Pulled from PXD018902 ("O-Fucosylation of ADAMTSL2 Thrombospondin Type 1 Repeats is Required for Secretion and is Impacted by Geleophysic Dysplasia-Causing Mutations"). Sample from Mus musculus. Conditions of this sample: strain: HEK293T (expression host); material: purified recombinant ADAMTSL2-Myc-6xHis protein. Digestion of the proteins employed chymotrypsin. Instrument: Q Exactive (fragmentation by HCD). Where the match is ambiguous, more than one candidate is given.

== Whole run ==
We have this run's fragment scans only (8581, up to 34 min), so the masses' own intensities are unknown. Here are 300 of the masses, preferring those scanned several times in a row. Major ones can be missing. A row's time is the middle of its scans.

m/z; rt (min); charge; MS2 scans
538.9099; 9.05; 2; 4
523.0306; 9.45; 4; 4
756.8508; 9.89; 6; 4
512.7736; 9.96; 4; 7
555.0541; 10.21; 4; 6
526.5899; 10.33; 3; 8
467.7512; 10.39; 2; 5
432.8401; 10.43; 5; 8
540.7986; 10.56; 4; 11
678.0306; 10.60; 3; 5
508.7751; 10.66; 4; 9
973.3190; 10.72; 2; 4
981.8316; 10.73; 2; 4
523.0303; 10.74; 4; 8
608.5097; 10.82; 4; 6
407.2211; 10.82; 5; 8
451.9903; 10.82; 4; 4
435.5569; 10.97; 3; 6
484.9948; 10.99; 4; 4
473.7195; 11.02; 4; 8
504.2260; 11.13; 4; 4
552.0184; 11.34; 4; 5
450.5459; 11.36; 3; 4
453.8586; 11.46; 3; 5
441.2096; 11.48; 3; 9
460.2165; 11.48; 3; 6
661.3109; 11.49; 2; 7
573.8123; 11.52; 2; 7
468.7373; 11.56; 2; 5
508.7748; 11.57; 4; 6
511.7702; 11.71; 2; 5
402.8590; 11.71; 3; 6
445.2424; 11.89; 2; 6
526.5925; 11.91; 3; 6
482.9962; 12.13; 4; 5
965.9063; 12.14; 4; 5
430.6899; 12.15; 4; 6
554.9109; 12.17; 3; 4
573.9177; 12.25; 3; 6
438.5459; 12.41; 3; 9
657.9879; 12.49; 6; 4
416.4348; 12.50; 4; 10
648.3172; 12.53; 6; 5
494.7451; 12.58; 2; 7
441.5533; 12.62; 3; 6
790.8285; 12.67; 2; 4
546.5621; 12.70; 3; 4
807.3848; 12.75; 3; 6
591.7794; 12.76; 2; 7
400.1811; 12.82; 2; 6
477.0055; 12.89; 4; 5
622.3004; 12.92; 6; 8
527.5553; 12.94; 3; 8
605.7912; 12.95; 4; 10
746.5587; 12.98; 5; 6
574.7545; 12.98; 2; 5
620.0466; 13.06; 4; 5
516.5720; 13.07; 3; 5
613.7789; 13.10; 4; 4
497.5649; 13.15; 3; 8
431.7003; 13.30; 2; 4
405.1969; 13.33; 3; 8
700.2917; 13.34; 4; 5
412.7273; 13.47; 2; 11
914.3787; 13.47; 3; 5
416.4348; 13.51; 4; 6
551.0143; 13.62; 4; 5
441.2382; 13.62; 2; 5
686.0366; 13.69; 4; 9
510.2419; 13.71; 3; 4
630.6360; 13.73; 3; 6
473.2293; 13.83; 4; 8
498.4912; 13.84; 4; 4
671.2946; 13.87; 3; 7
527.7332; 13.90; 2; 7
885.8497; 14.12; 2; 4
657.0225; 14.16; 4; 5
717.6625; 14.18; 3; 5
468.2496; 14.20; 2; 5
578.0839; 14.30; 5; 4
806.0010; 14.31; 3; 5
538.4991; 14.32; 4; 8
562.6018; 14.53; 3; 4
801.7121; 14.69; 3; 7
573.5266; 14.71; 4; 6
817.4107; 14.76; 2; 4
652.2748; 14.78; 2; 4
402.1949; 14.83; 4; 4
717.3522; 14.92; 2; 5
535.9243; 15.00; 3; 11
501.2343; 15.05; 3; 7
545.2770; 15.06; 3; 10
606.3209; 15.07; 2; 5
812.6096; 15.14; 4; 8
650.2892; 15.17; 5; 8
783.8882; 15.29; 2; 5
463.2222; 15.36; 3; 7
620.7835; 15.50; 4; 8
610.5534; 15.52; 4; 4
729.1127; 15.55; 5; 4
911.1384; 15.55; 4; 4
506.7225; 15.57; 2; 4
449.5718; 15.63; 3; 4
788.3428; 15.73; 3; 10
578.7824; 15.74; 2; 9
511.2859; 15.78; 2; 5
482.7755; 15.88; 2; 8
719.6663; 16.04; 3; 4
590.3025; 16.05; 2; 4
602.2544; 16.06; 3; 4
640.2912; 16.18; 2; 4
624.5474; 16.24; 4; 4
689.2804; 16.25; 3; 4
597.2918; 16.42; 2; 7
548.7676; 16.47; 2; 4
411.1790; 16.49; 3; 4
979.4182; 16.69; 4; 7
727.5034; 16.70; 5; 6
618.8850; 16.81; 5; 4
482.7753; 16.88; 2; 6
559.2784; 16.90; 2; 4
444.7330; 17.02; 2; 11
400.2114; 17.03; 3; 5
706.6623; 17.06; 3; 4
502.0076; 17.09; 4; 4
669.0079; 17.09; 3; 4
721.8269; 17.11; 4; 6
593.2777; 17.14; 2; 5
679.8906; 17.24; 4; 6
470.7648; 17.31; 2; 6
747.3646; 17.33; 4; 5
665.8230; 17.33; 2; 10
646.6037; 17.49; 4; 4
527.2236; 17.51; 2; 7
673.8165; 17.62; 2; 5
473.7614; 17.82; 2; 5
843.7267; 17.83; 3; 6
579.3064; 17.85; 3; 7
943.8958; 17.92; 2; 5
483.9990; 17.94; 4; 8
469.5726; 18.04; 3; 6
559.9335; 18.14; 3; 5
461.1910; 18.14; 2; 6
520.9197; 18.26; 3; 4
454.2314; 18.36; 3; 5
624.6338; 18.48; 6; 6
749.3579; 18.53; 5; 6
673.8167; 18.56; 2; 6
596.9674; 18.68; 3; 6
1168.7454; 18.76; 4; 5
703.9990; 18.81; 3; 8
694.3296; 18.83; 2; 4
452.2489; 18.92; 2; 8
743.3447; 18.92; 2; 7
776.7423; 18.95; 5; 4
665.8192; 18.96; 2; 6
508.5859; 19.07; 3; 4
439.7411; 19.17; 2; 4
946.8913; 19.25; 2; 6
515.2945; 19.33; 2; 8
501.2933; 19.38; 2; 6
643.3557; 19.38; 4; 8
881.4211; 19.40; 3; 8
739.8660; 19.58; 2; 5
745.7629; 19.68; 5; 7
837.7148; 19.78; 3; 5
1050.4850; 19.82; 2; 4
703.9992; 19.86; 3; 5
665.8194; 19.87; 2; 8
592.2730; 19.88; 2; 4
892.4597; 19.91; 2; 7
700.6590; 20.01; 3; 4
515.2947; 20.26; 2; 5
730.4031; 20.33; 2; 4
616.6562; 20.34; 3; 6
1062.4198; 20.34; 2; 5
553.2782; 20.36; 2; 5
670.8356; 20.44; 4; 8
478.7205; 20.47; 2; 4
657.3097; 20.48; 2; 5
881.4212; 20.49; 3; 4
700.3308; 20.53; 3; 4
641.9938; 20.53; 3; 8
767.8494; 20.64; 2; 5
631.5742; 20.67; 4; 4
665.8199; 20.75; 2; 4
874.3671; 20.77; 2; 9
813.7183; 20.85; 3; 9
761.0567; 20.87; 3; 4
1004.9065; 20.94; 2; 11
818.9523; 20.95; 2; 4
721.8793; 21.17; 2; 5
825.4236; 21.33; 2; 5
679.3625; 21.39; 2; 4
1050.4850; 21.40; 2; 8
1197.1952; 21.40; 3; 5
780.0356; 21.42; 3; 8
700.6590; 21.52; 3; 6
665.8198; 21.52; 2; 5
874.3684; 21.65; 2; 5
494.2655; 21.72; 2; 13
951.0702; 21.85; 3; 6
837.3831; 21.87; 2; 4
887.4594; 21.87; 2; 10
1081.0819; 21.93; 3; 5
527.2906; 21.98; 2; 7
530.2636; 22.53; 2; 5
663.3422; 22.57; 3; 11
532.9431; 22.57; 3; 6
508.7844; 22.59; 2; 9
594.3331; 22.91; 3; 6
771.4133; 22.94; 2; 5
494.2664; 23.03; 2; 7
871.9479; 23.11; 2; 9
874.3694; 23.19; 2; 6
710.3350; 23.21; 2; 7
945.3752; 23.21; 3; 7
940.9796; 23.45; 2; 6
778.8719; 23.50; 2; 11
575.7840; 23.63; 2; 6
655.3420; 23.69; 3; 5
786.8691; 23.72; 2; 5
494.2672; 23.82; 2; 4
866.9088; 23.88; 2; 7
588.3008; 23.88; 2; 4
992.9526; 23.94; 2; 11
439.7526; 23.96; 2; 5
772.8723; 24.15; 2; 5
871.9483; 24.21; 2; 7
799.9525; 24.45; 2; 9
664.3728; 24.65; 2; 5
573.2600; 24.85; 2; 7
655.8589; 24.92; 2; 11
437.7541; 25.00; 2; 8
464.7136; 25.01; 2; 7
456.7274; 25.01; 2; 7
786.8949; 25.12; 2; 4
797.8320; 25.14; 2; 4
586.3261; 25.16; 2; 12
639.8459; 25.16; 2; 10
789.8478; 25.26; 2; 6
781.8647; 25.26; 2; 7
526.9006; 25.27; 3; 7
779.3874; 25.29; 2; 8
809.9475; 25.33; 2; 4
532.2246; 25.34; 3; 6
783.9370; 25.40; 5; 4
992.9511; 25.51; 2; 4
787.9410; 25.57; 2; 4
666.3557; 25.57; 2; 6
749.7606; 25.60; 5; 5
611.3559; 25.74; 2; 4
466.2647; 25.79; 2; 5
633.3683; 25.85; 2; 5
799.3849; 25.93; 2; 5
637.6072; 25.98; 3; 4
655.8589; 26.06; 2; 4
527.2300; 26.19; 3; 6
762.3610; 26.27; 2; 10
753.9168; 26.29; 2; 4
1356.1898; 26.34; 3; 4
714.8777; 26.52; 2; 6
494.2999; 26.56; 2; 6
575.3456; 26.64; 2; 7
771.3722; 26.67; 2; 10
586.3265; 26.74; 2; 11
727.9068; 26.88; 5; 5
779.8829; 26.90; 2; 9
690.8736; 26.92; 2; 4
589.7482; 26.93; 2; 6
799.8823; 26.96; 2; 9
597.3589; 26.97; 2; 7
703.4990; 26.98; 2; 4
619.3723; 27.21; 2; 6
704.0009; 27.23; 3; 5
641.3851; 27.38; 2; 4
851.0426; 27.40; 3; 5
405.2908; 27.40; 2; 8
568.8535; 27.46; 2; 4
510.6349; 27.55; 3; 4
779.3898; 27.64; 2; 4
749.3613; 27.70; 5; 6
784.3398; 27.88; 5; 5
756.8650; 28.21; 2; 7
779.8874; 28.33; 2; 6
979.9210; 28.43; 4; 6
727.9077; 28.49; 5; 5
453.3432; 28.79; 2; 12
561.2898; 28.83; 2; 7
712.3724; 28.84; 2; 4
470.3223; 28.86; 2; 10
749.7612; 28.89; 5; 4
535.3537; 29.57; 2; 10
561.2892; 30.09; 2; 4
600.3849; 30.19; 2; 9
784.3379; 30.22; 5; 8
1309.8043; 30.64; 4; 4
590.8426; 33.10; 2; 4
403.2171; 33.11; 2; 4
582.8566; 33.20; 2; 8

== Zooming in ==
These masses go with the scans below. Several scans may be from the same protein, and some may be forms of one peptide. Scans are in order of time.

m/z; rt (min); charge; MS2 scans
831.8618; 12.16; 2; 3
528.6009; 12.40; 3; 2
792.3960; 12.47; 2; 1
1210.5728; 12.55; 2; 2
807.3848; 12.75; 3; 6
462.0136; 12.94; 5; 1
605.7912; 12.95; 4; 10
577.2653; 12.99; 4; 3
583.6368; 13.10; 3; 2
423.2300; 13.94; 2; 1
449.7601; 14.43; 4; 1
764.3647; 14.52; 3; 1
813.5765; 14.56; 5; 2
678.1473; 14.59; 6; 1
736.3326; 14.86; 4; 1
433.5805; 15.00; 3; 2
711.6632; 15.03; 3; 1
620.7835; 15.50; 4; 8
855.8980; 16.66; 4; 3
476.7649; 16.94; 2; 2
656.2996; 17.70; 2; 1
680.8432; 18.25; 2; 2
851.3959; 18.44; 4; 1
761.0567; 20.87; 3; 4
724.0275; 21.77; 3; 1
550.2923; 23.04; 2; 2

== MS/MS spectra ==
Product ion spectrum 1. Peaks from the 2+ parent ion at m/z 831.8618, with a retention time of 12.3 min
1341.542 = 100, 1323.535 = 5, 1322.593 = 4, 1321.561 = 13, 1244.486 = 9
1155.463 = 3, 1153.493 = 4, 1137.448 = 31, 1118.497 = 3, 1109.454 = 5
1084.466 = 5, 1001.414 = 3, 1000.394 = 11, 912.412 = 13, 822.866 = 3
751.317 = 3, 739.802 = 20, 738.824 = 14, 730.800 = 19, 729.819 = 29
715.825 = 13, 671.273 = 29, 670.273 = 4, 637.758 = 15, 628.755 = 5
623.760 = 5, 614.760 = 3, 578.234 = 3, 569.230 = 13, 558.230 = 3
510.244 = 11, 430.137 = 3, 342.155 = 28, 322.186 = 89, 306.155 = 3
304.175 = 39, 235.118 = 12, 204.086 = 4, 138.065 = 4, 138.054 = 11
Assignment: AIHPC(cam)GDKNC(cam)PAHW [firm]
Interpreted peaks:
235.118,internal HP
304.175,b(3)-H2O
306.155,internal PAH
322.186,b(3)
342.155,y(2)
430.137,internal PC(cam)GD
510.244,y(4)
558.230,internal PC(cam)GDK
670.273,y(5)
671.273,y(11)++
729.819,b(13)++
730.800,y(12)-H2O++
739.802,y(12)++
751.317,b(7)
822.866,parent-H2O++
912.412,y(7)
1084.466,y(9)
1153.493,b(10)
1244.486,y(10)
1321.561,b(12)
1323.535,y(11)-H2O
1341.542,y(11)

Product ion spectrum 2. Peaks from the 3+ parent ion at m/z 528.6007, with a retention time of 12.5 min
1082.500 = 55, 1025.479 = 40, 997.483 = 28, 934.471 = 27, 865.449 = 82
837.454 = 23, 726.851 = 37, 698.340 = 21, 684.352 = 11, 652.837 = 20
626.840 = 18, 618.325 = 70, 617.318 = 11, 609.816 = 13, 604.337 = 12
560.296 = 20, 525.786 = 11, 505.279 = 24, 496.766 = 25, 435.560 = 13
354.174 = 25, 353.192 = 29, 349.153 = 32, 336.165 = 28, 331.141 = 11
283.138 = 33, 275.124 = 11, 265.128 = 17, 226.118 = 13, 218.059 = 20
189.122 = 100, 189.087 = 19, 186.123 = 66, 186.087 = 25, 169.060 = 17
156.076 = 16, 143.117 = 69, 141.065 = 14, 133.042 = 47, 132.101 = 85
Assignment: ANGKPQIRSGPEC(cam)GL [good]
Interpreted peaks:
132.101,y(1)
133.042,immonium C(cam)
169.060,b(2)-NH3
186.087,b(2)
186.123,internal GK
189.122,y(2)
218.059,internal C(cam)G
226.118,b(5)-NH3++
331.141,y(3)-H2O
349.153,y(3)
353.192,b(4)-H2O
354.174,b(4)-NH3
496.766,b(10)-NH3++
505.279,b(10)++
609.816,b(12)-NH3++
618.325,b(12)++
698.340,b(13)++
726.851,b(14)++

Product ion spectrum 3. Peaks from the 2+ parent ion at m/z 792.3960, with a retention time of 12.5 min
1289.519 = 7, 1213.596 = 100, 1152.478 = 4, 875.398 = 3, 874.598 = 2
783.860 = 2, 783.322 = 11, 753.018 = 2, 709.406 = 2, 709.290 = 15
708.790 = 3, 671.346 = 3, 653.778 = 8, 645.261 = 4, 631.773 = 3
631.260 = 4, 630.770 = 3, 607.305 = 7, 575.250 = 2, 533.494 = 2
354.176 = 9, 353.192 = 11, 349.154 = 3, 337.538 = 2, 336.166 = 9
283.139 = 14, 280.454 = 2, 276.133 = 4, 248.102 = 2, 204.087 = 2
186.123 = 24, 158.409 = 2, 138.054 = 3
Assignment: ANGKPQIRSGPEC(cam)GL [good]
Interpreted peaks:
186.123,internal GK
349.154,y(3)
353.192,b(4)-H2O
354.176,b(4)-NH3
575.250,y(5)
607.305,y(11)++
671.346,y(12)++
709.406,b(7)
875.398,y(8)
1213.596,y(11)

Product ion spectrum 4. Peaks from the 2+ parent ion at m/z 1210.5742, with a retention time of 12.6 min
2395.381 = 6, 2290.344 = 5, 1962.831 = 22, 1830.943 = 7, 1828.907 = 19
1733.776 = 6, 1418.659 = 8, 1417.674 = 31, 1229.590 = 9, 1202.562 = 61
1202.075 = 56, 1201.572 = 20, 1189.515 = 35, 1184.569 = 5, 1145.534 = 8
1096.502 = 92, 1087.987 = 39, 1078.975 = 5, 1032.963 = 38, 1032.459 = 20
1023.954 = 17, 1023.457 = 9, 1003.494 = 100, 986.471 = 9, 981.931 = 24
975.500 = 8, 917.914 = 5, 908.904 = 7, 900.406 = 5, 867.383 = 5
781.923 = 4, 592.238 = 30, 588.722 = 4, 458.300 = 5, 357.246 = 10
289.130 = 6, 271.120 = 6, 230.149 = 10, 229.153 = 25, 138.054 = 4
Assignment: C(cam)KTSDGRVVPESQC(cam)QTETKPL [good]
Interpreted peaks:
229.153,y(2)
230.149,internal KT
271.120,b(2)-H2O
289.130,b(2)
357.246,y(3)
458.300,y(4)
592.238,b(5)
908.904,b(16)-NH3++
975.500,a(9)
981.931,b(17)++
986.471,b(9)-NH3
1003.494,b(9)
1023.457,b(18)-H2O++
1023.954,b(18)-NH3++
1032.459,b(18)++
1032.963,b(18)++ 13C
1087.987,b(19)-NH3++
1096.502,b(19)++
1201.572,parent-H2O++
1202.075,parent-NH3++
1229.590,b(11)
1417.674,y(12)
1828.907,y(16)
1962.831,b(17)

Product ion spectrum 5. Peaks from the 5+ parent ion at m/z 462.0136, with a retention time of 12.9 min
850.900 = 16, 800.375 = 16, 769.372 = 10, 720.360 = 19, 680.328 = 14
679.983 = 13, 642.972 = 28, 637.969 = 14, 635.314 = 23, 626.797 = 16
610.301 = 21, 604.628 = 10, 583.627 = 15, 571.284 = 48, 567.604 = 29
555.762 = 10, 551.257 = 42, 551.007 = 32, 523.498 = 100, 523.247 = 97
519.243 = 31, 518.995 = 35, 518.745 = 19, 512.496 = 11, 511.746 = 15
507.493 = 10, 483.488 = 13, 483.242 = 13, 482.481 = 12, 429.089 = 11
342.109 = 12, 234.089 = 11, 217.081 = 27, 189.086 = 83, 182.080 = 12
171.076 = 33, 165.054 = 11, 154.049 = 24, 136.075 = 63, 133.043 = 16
Assignment: SEC(cam)TKTC(cam)GVGVRMRDVKC(cam)Y [good]
Interpreted peaks:
133.043,immonium C(cam)
136.075,immonium Y
182.080,y(1)
189.086,a(2)
217.081,b(2)
342.109,y(2)
555.762,y(8)-NH3++
567.604,y(14)+++
610.301,y(15)+++
720.360,y(12)++
800.375,y(13)++
850.900,y(14)++

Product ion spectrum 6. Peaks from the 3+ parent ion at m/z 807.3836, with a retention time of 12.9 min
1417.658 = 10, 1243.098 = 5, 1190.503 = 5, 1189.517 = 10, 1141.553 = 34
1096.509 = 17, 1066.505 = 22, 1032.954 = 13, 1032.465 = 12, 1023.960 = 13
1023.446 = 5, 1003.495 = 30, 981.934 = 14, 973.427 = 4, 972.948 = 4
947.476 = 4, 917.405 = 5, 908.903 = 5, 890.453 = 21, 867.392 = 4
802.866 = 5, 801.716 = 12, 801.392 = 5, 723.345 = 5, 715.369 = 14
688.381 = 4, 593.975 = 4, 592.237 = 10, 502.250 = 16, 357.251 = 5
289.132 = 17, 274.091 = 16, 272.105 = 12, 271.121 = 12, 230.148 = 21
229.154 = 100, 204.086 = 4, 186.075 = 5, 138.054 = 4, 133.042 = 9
Same neutral mass as scan 4, at another charge and at about the same time. The peaks in common include that scan's b(5), b(9), b(17)++, b(18)++, b(19)++, y(2), y(3) and y(12).
Assignment: C(cam)KTSDGRVVPESQC(cam)QTETKPL [good]
Interpreted peaks:
133.042,a(1)
229.154,y(2)
230.148,internal KT
271.121,b(2)-H2O
272.105,b(2)-NH3
289.132,b(2)
357.251,y(3)
502.250,b(9)++
592.237,b(5)
688.381,y(6)
801.392,parent-H2O+++
801.716,parent-NH3+++
802.866,b(14)++
908.903,b(16)-NH3++
917.405,b(16)++
972.948,b(17)-H2O++
973.427,b(17)-NH3++
981.934,b(17)++
1003.495,b(9)
1023.446,b(18)-H2O++
1023.960,b(18)-NH3++
1032.465,b(18)++
1066.505,y(19)++
1096.509,b(19)++
1417.658,y(12)

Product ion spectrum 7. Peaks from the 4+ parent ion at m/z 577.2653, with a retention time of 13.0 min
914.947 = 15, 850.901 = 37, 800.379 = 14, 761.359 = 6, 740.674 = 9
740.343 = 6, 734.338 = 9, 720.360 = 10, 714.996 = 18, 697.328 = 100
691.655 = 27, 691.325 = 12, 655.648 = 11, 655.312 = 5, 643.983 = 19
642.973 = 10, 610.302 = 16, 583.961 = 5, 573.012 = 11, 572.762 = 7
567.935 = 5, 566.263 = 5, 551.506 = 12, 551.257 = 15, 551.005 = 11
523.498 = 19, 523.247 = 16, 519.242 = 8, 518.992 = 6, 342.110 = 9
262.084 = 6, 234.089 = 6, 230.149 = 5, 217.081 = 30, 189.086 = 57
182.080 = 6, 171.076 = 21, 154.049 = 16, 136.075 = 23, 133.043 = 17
The same neutral mass as scan 5, in a different charge state and at about the same time. The peaks in common include that scan's b(2), y(1), y(2), y(12)++, y(13)++, y(14)++ and y(15)+++.
Assignment: SEC(cam)TKTC(cam)GVGVRMRDVKC(cam)Y [firm]
Interpreted peaks:
133.043,immonium C(cam)
136.075,immonium Y
182.080,y(1)
189.086,a(2)
217.081,b(2)
230.149,internal TK
234.089,internal C(cam)T-CO
262.084,internal C(cam)T
342.110,y(2)
523.247,y(17)++++
523.498,y(17)++++ 13C
572.762,parent-H2O++++
573.012,parent-NH3++++
610.302,y(15)+++
643.983,y(16)+++
655.648,b(17)+++
697.328,y(17)+++
720.360,y(12)++
740.343,y(18)+++
740.674,y(18)+++ 13C
800.379,y(13)++
850.901,y(14)++
914.947,y(15)++

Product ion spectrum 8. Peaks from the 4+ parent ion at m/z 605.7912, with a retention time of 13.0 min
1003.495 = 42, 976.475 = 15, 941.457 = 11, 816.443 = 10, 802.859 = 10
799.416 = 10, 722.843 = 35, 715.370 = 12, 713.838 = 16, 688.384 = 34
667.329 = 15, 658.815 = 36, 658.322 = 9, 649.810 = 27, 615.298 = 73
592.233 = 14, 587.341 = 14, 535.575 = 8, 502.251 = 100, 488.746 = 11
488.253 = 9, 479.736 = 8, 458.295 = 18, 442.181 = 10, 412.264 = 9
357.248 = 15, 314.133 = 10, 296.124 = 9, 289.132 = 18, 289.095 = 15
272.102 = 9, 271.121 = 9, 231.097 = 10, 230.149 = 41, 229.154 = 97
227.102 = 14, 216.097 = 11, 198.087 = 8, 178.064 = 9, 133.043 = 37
The same neutral mass as scan 4, in a different charge state and at about the same time. The peaks in common include that scan's b(2), b(5), b(9), y(2), y(3) and y(4).
Assignment: C(cam)KTSDGRVVPESQC(cam)QTETKPL [firm]
Interpreted peaks:
133.043,a(1)
198.087,internal SQ-H2O
216.097,internal SQ
227.102,internal PE
229.154,y(2)
230.149,internal KT
231.097,internal TE
271.121,b(2)-H2O
272.102,b(2)-NH3
289.095,internal QC(cam)
289.132,b(2)
296.124,internal PES-H2O
314.133,internal PES
357.248,y(3)
412.264,internal GRVV
458.295,y(4)
479.736,y(8)-H2O++
502.251,b(9)++
535.575,b(14)+++
587.341,y(5)
592.233,b(5)
615.298,b(11)++
649.810,b(12)-H2O++
658.815,b(12)++
688.384,y(6)
713.838,b(13)-H2O++
722.843,b(13)++
799.416,y(7)-NH3
802.859,b(14)++
816.443,y(7)
976.475,y(8)
1003.495,b(9)

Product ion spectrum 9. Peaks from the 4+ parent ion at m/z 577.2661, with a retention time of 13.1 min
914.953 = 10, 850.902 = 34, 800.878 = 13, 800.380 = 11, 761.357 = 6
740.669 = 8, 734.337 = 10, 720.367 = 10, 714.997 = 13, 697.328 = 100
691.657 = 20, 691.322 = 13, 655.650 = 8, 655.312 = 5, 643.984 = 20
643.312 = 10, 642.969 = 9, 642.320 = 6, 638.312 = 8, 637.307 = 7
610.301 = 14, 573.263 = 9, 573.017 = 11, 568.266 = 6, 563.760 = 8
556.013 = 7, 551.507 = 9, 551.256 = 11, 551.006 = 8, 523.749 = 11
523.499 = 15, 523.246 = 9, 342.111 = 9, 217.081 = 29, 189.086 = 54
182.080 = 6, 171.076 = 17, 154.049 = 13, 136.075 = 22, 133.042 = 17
Same precursor as scan 7 and at about the same time. The peaks in common include scan 7's y(12)++, y(13)++, y(14)++, y(15)++, y(15)+++, y(16)+++, y(17)+++ and y(17)++++.
Assignment: SEC(cam)TKTC(cam)GVGVRMRDVKC(cam)Y [firm]
Interpreted peaks:
133.042,immonium C(cam)
136.075,immonium Y
182.080,y(1)
189.086,a(2)
217.081,b(2)
342.111,y(2)
523.246,y(17)++++
523.499,y(17)++++ 13C
523.749,y(17)++++ 13C2
573.017,parent-NH3++++
573.263,parent-NH3++++ 13C
610.301,y(15)+++
642.320,y(10)++
643.984,y(16)+++
655.650,b(17)+++
697.328,y(17)+++
720.367,y(12)++
800.380,y(13)++
800.878,y(13)++ 13C
850.902,y(14)++
914.953,y(15)++

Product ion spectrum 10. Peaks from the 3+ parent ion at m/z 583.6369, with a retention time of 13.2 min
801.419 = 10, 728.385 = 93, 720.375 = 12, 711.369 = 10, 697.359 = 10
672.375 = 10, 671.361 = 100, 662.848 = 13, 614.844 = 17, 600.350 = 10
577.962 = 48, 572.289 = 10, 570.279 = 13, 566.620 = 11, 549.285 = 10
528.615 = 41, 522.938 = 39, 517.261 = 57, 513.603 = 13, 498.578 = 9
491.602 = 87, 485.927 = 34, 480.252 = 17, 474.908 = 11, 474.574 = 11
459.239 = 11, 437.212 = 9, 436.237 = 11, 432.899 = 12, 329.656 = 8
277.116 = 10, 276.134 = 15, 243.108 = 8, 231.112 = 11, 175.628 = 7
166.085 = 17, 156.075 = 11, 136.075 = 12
Assignment: unidentified

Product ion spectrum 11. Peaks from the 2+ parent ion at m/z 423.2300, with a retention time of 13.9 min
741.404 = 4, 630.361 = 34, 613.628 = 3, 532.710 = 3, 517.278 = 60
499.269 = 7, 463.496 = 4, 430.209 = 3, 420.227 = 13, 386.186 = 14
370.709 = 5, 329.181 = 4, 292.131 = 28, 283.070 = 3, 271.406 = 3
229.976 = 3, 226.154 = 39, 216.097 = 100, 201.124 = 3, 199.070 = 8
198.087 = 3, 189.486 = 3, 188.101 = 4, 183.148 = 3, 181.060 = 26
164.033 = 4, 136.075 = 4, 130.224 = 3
Assignment: NTLC(cam)PIK [speculative]
Interpreted peaks:
188.101,a(2)
198.087,b(2)-H2O
199.070,b(2)-NH3
216.097,b(2)
329.181,b(3)
499.269,y(4)-H2O
517.278,y(4)
630.361,y(5)

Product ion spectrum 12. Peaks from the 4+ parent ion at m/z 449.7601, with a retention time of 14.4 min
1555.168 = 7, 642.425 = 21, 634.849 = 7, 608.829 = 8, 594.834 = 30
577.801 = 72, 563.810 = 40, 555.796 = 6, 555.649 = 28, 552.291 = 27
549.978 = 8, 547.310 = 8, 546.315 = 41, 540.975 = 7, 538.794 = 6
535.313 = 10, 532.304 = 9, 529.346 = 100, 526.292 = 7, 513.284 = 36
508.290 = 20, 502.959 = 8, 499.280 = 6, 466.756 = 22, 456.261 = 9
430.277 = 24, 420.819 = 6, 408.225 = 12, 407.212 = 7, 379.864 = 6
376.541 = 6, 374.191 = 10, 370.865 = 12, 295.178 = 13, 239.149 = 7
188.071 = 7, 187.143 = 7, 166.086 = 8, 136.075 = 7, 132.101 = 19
Assignment: REKNRQVNELVRAAL [firm]
Interpreted peaks:
132.101,y(1)
430.277,y(4)
456.261,b(7)++
508.290,b(12)+++
513.284,b(8)++
529.346,y(5)
547.310,y(14)+++
555.649,b(14)+++
577.801,b(9)++
642.425,y(6)

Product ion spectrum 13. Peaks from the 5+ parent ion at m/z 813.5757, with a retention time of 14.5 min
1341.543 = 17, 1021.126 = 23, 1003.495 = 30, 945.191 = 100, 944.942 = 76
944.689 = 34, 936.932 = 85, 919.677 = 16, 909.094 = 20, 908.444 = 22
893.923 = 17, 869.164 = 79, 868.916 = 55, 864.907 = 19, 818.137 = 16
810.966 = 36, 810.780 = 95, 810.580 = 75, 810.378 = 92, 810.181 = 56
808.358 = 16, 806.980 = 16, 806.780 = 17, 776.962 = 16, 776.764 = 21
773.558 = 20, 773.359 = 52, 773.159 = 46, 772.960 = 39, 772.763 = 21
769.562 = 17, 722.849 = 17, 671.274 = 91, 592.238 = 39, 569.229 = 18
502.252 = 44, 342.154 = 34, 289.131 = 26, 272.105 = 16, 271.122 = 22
Relative to scan 8, this peptide measures about 1643.71 Da heavier. Recurring here: that scan's b(2), b(5), b(9), b(9)++ and b(13)++.
Assignment: C(cam)KTSDGRVVPESQC(cam)QTETKPLAIHPC(cam)GDKNC(cam)PAHW [tentative]
Interpreted peaks:
271.122,b(2)-H2O
272.105,b(2)-NH3
289.131,b(2)
342.154,y(2)
502.252,b(9)++
592.238,b(5)
671.274,y(11)++
722.849,b(13)++
908.444,b(24)+++
936.932,y(16)++
1003.495,b(9)
1021.126,y(26)+++
1341.543,y(11)

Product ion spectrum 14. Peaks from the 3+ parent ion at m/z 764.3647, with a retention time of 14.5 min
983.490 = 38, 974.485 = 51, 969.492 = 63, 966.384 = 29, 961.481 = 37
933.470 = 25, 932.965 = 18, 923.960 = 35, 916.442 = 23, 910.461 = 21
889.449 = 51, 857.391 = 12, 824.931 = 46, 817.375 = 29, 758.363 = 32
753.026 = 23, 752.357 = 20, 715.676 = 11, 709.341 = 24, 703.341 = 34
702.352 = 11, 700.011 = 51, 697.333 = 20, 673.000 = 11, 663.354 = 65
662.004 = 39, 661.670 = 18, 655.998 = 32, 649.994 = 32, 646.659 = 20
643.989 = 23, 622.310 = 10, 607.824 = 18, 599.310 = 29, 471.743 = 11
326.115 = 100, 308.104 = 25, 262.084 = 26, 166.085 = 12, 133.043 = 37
Assignment: IRSGPEC(cam)GLARKPPEESTC(cam)F [good]
Interpreted peaks:
133.043,immonium C(cam)
166.085,y(1)
262.084,internal TC(cam)
308.104,y(2)-H2O
326.115,y(2)
599.310,b(11)++
663.354,b(12)++
709.341,y(12)-NH3++
758.363,parent-H2O+++
817.375,y(14)-H2O++
824.931,b(15)++
857.391,b(8)
889.449,b(16)++
923.960,b(17)-H2O++
932.965,b(17)++
933.470,b(17)++ 13C
966.384,y(8)
974.485,b(18)-H2O++
983.490,b(18)++

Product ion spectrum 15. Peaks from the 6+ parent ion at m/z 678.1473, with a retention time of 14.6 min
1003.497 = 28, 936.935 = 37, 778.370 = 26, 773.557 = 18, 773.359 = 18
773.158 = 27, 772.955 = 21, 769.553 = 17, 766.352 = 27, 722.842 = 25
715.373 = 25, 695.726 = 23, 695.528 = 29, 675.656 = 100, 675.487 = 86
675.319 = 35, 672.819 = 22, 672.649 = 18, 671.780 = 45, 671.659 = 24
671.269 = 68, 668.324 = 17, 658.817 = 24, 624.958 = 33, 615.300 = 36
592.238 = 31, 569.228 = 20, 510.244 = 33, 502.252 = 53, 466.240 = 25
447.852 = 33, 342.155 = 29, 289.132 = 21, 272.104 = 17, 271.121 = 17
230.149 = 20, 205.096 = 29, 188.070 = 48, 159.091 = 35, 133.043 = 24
Relative to scan 8, this peptide measures about 1643.70 Da heavier. Recurring here: scan 8's b(2), b(5), b(9), b(9)++, b(11)++, b(12)++ and b(13)++.
Assignment: C(cam)KTSDGRVVPESQC(cam)QTETKPLAIHPC(cam)GDKNC(cam)PAHW [good]
Interpreted peaks:
133.043,a(1)
159.091,immonium W
205.096,y(1)
230.149,internal KT
271.121,b(2)-H2O
272.104,b(2)-NH3
289.132,b(2)
342.155,y(2)
447.852,y(11)+++
502.252,b(9)++
510.244,y(4)
592.238,b(5)
615.300,b(11)++
624.958,y(16)+++
658.817,b(12)++
671.269,y(11)++
722.842,b(13)++
936.935,y(16)++
1003.497,b(9)

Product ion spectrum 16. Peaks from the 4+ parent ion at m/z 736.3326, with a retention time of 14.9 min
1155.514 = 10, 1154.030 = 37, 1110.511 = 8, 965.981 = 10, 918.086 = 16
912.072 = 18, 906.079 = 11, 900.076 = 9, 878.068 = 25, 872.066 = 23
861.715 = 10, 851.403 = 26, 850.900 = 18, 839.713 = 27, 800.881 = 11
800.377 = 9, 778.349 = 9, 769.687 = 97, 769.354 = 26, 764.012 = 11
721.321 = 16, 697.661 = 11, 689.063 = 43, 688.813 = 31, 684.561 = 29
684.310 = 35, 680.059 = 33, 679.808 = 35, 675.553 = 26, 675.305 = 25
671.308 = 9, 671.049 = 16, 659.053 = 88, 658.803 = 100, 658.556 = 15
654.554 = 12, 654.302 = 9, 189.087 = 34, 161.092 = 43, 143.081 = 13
Assignment: YTSPWSEC(cam)TKTC(cam)GVGVRMRDVKC(cam)Y with an M+2 precursor [tentative]
Interpreted peaks:
684.310,y(5)
769.354,y(19)+++
769.687,y(19)+++ 13C
800.377,y(13)++
800.881,y(13)++ 13C
850.900,y(14)++
851.403,y(14)++ 13C
1110.511,y(8)-NH3

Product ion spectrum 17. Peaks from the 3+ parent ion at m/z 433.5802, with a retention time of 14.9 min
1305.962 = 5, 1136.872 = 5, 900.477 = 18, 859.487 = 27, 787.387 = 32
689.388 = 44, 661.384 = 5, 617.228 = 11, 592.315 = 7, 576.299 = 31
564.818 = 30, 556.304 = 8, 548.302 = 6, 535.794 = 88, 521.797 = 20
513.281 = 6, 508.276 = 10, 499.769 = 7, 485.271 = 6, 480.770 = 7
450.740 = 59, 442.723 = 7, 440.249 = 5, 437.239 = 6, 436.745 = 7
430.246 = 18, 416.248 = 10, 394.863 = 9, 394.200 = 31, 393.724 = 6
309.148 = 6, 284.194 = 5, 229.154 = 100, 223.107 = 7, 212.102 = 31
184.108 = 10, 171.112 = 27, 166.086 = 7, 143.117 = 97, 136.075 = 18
Assignment: GLLPRGQHPNPL [good]
Interpreted peaks:
143.117,a(2)
171.112,b(2)
184.108,internal PN-CO
212.102,internal PN
229.154,y(2)
284.194,b(3)
430.246,b(8)++
440.249,y(4)
508.276,y(9)++
535.794,b(10)++
556.304,y(10)-NH3++
564.818,y(10)++
576.299,internal PRGQH
859.487,b(8)

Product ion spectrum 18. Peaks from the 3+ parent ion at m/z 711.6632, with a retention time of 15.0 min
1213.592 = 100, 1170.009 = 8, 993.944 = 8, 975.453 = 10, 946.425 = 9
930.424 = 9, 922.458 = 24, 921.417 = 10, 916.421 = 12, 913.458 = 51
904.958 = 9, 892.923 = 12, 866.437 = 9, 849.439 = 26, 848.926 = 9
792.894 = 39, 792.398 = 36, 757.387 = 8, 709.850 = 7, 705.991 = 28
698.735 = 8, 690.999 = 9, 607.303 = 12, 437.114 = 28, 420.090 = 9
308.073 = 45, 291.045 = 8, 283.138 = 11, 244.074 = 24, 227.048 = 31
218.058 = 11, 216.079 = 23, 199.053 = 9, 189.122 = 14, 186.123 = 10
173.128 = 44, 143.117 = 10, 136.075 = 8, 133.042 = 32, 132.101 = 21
Relative to scan 2, this peptide measures about 549.19 Da heavier. The peaks in common include scan 2's y(1) and y(2). Shifted by that mass, divided by the ion's charge: that scan's b(12)++ to 892.923 (b(16)++ here).
Assignment: C(cam)M(ox)ELANGKPQIRSGPEC(cam)GL [good]
Interpreted peaks:
132.101,y(1)
133.042,a(1)
186.123,internal GK
189.122,y(2)
218.058,internal C(cam)G
244.074,b(2)-CH4SO
308.073,b(2)
437.114,b(3)
607.303,y(11)++
705.991,parent-NH3+++
792.398,y(15)++
792.894,y(15)++ 13C
892.923,b(16)++
904.958,y(17)-NH3++
913.458,y(17)++
1213.592,y(11)

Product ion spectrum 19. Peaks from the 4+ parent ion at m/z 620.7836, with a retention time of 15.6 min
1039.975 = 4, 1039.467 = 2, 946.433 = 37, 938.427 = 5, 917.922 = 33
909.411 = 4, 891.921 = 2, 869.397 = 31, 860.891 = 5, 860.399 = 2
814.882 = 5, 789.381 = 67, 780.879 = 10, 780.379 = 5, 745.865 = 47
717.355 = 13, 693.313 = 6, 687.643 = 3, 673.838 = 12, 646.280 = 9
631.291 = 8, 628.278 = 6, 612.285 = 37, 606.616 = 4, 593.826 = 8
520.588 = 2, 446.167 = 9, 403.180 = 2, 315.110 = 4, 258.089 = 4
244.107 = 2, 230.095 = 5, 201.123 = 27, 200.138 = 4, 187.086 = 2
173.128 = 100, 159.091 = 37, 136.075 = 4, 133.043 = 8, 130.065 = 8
Assignment: TVSDWGPC(cam)SGSC(cam)GQGRTIRHVY [good]
Interpreted peaks:
133.043,immonium C(cam)
136.075,immonium Y
159.091,immonium W
173.128,a(2)
201.123,b(2)
230.095,internal PC(cam)-CO
244.107,internal WG
258.089,internal PC(cam)
315.110,internal GPC(cam)
403.180,b(4)
446.167,internal SDWG
593.826,y(10)++
612.285,y(16)+++
631.291,y(17)+++
646.280,b(6)
673.838,y(11)++
693.313,y(18)+++
717.355,y(12)++
745.865,y(13)++
780.379,y(14)-H2O++
789.381,y(14)++
860.399,y(15)-H2O++
860.891,y(15)-NH3++
869.397,y(15)++
909.411,y(16)-NH3++
917.922,y(16)++
946.433,y(17)++
1039.467,y(18)++
1039.975,y(18)++ 13C

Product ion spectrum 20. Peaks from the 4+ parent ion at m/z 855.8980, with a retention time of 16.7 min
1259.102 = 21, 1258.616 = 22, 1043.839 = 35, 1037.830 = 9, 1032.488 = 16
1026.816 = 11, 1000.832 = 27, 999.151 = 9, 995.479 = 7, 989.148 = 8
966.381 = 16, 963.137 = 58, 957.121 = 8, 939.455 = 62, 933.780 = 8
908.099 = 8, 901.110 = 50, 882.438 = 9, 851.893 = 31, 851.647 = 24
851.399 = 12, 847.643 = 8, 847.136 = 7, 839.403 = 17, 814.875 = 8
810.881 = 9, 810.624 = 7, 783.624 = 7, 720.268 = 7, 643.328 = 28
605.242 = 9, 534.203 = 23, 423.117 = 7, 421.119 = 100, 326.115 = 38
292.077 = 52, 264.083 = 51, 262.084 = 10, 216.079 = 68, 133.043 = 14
Assignment: C(cam)MELAN(deam)GKPQIRSGPEC(cam)GLARKPPEESTC(cam)F [good]
Interpreted peaks:
133.043,a(1)
262.084,internal TC(cam)
264.083,a(2)
292.077,b(2)
326.115,y(2)
421.119,b(3)
534.203,b(4)
605.242,b(5)
720.268,b(6)
839.403,y(22)+++
851.399,parent-H2O++++
851.647,parent-NH3++++
851.893,parent-NH3++++ 13C
901.110,y(24)+++
939.455,y(25)+++
963.137,y(26)+++
966.381,y(8)
1000.832,y(27)+++
1032.488,b(28)+++
1043.839,y(28)+++
1258.616,y(22)++

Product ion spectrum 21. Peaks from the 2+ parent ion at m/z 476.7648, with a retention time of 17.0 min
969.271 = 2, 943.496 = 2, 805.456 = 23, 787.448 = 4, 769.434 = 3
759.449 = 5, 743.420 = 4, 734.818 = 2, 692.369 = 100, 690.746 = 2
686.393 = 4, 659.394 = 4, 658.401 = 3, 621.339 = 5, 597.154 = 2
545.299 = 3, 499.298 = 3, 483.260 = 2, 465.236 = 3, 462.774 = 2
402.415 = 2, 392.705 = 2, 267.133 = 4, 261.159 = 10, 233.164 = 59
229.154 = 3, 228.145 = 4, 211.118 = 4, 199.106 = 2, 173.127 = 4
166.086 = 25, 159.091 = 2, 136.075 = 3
Assignment: FLARPTTF [firm]
Interpreted peaks:
166.086,y(1)
199.106,internal PT
228.145,internal AR
233.164,a(2)
261.159,b(2)
267.133,y(2)
465.236,y(4)
621.339,y(5)
658.401,a(6)
686.393,b(6)
692.369,y(6)
759.449,a(7)
769.434,b(7)-H2O
787.448,b(7)
805.456,y(7)

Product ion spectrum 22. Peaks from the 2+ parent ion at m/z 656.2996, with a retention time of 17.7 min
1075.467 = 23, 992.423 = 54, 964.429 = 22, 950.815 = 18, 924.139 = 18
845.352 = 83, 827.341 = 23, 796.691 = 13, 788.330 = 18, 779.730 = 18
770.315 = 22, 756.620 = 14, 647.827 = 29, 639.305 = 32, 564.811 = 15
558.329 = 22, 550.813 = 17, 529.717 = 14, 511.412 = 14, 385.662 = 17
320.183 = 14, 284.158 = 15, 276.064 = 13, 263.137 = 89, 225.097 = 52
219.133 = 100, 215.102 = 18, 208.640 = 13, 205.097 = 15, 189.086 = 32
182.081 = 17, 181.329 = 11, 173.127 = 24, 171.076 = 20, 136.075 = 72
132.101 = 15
Assignment: HSFGGGTGSGFTSL [good]
Interpreted peaks:
132.101,y(1)
171.076,internal TS-H2O
189.086,internal TS
205.097,internal FG
219.133,y(2)
225.097,b(2)
320.183,y(3)
385.662,b(9)-H2O++
770.315,b(9)-H2O
788.330,b(9)
827.341,b(10)-H2O
845.352,b(10)
964.429,a(11)
992.423,b(11)
1075.467,b(12)-H2O

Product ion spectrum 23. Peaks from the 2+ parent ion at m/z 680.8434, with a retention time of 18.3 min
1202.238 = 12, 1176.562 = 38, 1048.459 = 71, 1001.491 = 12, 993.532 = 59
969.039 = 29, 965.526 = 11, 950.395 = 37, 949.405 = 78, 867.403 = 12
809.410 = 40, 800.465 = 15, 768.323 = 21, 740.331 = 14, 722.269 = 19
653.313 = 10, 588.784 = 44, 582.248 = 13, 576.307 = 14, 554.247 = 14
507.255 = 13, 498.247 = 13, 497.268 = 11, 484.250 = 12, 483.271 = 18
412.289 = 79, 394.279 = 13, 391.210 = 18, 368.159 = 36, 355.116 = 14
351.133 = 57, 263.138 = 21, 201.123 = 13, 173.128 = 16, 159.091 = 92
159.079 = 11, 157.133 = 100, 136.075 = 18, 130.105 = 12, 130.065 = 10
Assignment: AIKVNLC(cam)GHWY [firm]
Interpreted peaks:
136.075,immonium Y
157.133,a(2)
159.091,immonium W
355.116,internal C(cam)GH
368.159,y(2)
394.279,b(4)-H2O
412.289,b(4)
497.268,b(9)++
588.784,y(9)++
722.269,y(5)
949.405,y(7)
965.526,a(9)
993.532,b(9)
1048.459,y(8)
1176.562,y(9)

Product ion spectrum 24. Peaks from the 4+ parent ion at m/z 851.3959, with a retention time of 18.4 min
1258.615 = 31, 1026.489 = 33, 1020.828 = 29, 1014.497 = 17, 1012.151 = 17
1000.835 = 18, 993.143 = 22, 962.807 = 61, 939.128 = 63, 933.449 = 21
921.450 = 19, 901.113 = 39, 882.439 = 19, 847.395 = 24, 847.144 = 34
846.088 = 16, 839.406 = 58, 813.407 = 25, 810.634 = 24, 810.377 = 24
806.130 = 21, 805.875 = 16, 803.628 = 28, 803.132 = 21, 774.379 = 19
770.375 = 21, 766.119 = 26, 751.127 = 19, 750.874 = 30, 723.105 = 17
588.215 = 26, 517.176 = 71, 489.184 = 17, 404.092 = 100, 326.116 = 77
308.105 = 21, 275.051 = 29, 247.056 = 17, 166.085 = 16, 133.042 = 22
Assignment: C(pyrocam)MELANGKPQIRSGPEC(cam)GLARKPPEESTC(cam)F [tentative]
Interpreted peaks:
133.042,immonium C(cam)
166.085,y(1)
247.056,a(2)
275.051,b(2)
308.105,y(2)-H2O
326.116,y(2)
404.092,b(3)
489.184,a(4)
517.176,b(4)
588.215,b(5)
770.375,b(21)+++
839.406,y(22)+++
847.144,parent-NH3++++
847.395,parent-NH3++++ 13C
901.113,y(24)+++
939.128,y(25)+++
962.807,y(26)+++
1026.489,b(28)+++
1258.615,y(22)++

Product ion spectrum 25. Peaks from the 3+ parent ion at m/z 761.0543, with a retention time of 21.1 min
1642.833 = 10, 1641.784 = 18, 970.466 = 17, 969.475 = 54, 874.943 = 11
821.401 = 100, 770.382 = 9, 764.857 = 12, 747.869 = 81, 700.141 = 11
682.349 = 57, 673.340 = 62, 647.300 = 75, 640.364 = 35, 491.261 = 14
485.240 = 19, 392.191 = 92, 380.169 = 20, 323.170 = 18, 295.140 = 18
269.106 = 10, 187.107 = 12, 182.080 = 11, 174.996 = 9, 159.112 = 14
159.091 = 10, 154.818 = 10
Assignment: MHQPHQPLPPTVMFPPQSVL [good]
Interpreted peaks:
159.112,internal SV-CO
187.107,internal SV
269.106,b(2)
323.170,internal PPQ
380.169,b(6)++
485.240,b(8)++
640.364,y(6)
673.340,b(12)-H2O++
682.349,b(12)++
747.869,b(13)++
821.401,b(14)++
969.475,b(8)
1641.784,b(14)

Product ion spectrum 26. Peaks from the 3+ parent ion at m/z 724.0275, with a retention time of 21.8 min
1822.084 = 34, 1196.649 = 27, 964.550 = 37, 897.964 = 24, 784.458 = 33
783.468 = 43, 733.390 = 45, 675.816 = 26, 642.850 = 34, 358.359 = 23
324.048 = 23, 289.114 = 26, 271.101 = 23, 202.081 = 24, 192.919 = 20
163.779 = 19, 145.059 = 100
Assignment: SGGSSDTIC(cam)DLLGAKGKDILY [good]
Interpreted peaks:
145.059,b(2)
202.081,b(3)
271.101,b(4)-H2O
289.114,b(4)
733.390,y(13)++
897.964,y(16)++
964.550,y(9)

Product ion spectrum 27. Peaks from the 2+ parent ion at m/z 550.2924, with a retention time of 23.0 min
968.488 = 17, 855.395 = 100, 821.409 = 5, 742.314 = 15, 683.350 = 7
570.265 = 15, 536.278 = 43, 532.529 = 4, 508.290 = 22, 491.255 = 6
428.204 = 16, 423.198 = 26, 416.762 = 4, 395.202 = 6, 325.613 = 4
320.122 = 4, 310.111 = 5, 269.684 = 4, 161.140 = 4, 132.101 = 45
Assignment: IGDHIFGDIL [good]
Interpreted peaks:
132.101,y(1)
320.122,internal FGD
395.202,a(4)
423.198,b(4)
428.204,b(8)++
508.290,a(5)
536.278,b(5)
683.350,b(6)
855.395,b(8)
968.488,b(9)

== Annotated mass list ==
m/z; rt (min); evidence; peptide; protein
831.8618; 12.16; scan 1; AIHPC(cam)GDKNC(cam)PAHW; Adamtsl2
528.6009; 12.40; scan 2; ANGKPQIRSGPEC(cam)GL; Adamtsl2
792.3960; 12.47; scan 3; ANGKPQIRSGPEC(cam)GL; Adamtsl2
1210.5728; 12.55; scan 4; C(cam)KTSDGRVVPESQC(cam)QTETKPL; Adamtsl2
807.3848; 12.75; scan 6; C(cam)KTSDGRVVPESQC(cam)QTETKPL; Adamtsl2
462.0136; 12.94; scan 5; SEC(cam)TKTC(cam)GVGVRMRDVKC(cam)Y; Adamtsl2
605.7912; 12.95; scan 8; C(cam)KTSDGRVVPESQC(cam)QTETKPL; Adamtsl2
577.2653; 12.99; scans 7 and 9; SEC(cam)TKTC(cam)GVGVRMRDVKC(cam)Y; Adamtsl2
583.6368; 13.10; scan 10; unknown; -
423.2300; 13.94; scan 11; NTLC(cam)PIK (only a guess); -
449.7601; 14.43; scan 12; REKNRQVNELVRAAL; Pafah1b3
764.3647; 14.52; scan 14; IRSGPEC(cam)GLARKPPEESTC(cam)F; Adamtsl2
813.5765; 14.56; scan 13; C(cam)KTSDGRVVPESQC(cam)QTETKPLAIHPC(cam)GDKNC(cam)PAHW (uncertain); Adamtsl2, if the peptide is right
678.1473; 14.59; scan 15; C(cam)KTSDGRVVPESQC(cam)QTETKPLAIHPC(cam)GDKNC(cam)PAHW; Adamtsl2
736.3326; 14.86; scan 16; YTSPWSEC(cam)TKTC(cam)GVGVRMRDVKC(cam)Y with an M+2 precursor (uncertain); Adamtsl2, if the peptide is right
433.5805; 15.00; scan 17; GLLPRGQHPNPL; Pafah1b3
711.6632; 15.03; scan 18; C(cam)M(ox)ELANGKPQIRSGPEC(cam)GL; Adamtsl2
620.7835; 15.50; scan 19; TVSDWGPC(cam)SGSC(cam)GQGRTIRHVY; Adamtsl2
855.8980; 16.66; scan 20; C(cam)MELAN(deam)GKPQIRSGPEC(cam)GLARKPPEESTC(cam)F; Adamtsl2
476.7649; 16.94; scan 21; FLARPTTF; -
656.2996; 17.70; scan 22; HSFGGGTGSGFTSL; Tuba1b (or a close relative)
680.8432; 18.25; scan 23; AIKVNLC(cam)GHWY; Adamtsl2
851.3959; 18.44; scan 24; C(pyrocam)MELANGKPQIRSGPEC(cam)GLARKPPEESTC(cam)F (only a guess); Adamtsl2, if the peptide is right
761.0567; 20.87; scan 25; MHQPHQPLPPTVMFPPQSVL; CSN2 of Bos taurus, a contaminant
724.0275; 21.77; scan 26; SGGSSDTIC(cam)DLLGAKGKDILY; Nt5c2
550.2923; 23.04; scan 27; IGDHIFGDIL; Nt5c2

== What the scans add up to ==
- Scans 1, 2, 3, 4, 5, 6, 7, 8, 9, 14, 15, 18, 19, 20 and 23: 10 peptides of ADAMTS-like protein 2 (Adamtsl2, Q7TSK7). These scans cover residues 748-804, 827-856, 869-887 and 933-943 of its 957 residues. Scans 13, 16 and 24 may belong here too.
- Scans 12 and 17: 2 peptides of Platelet-activating factor acetylhydrolase IB subunit alpha1 (Pafah1b3, Q61205). These scans cover residues 138-164 of its 232 residues.
- Scans 26 and 27: 2 peptides of Cytosolic purine 5'-nucleotidase (Nt5c2, Q3V1L4). These scans cover residues 328-358 of its 560 residues.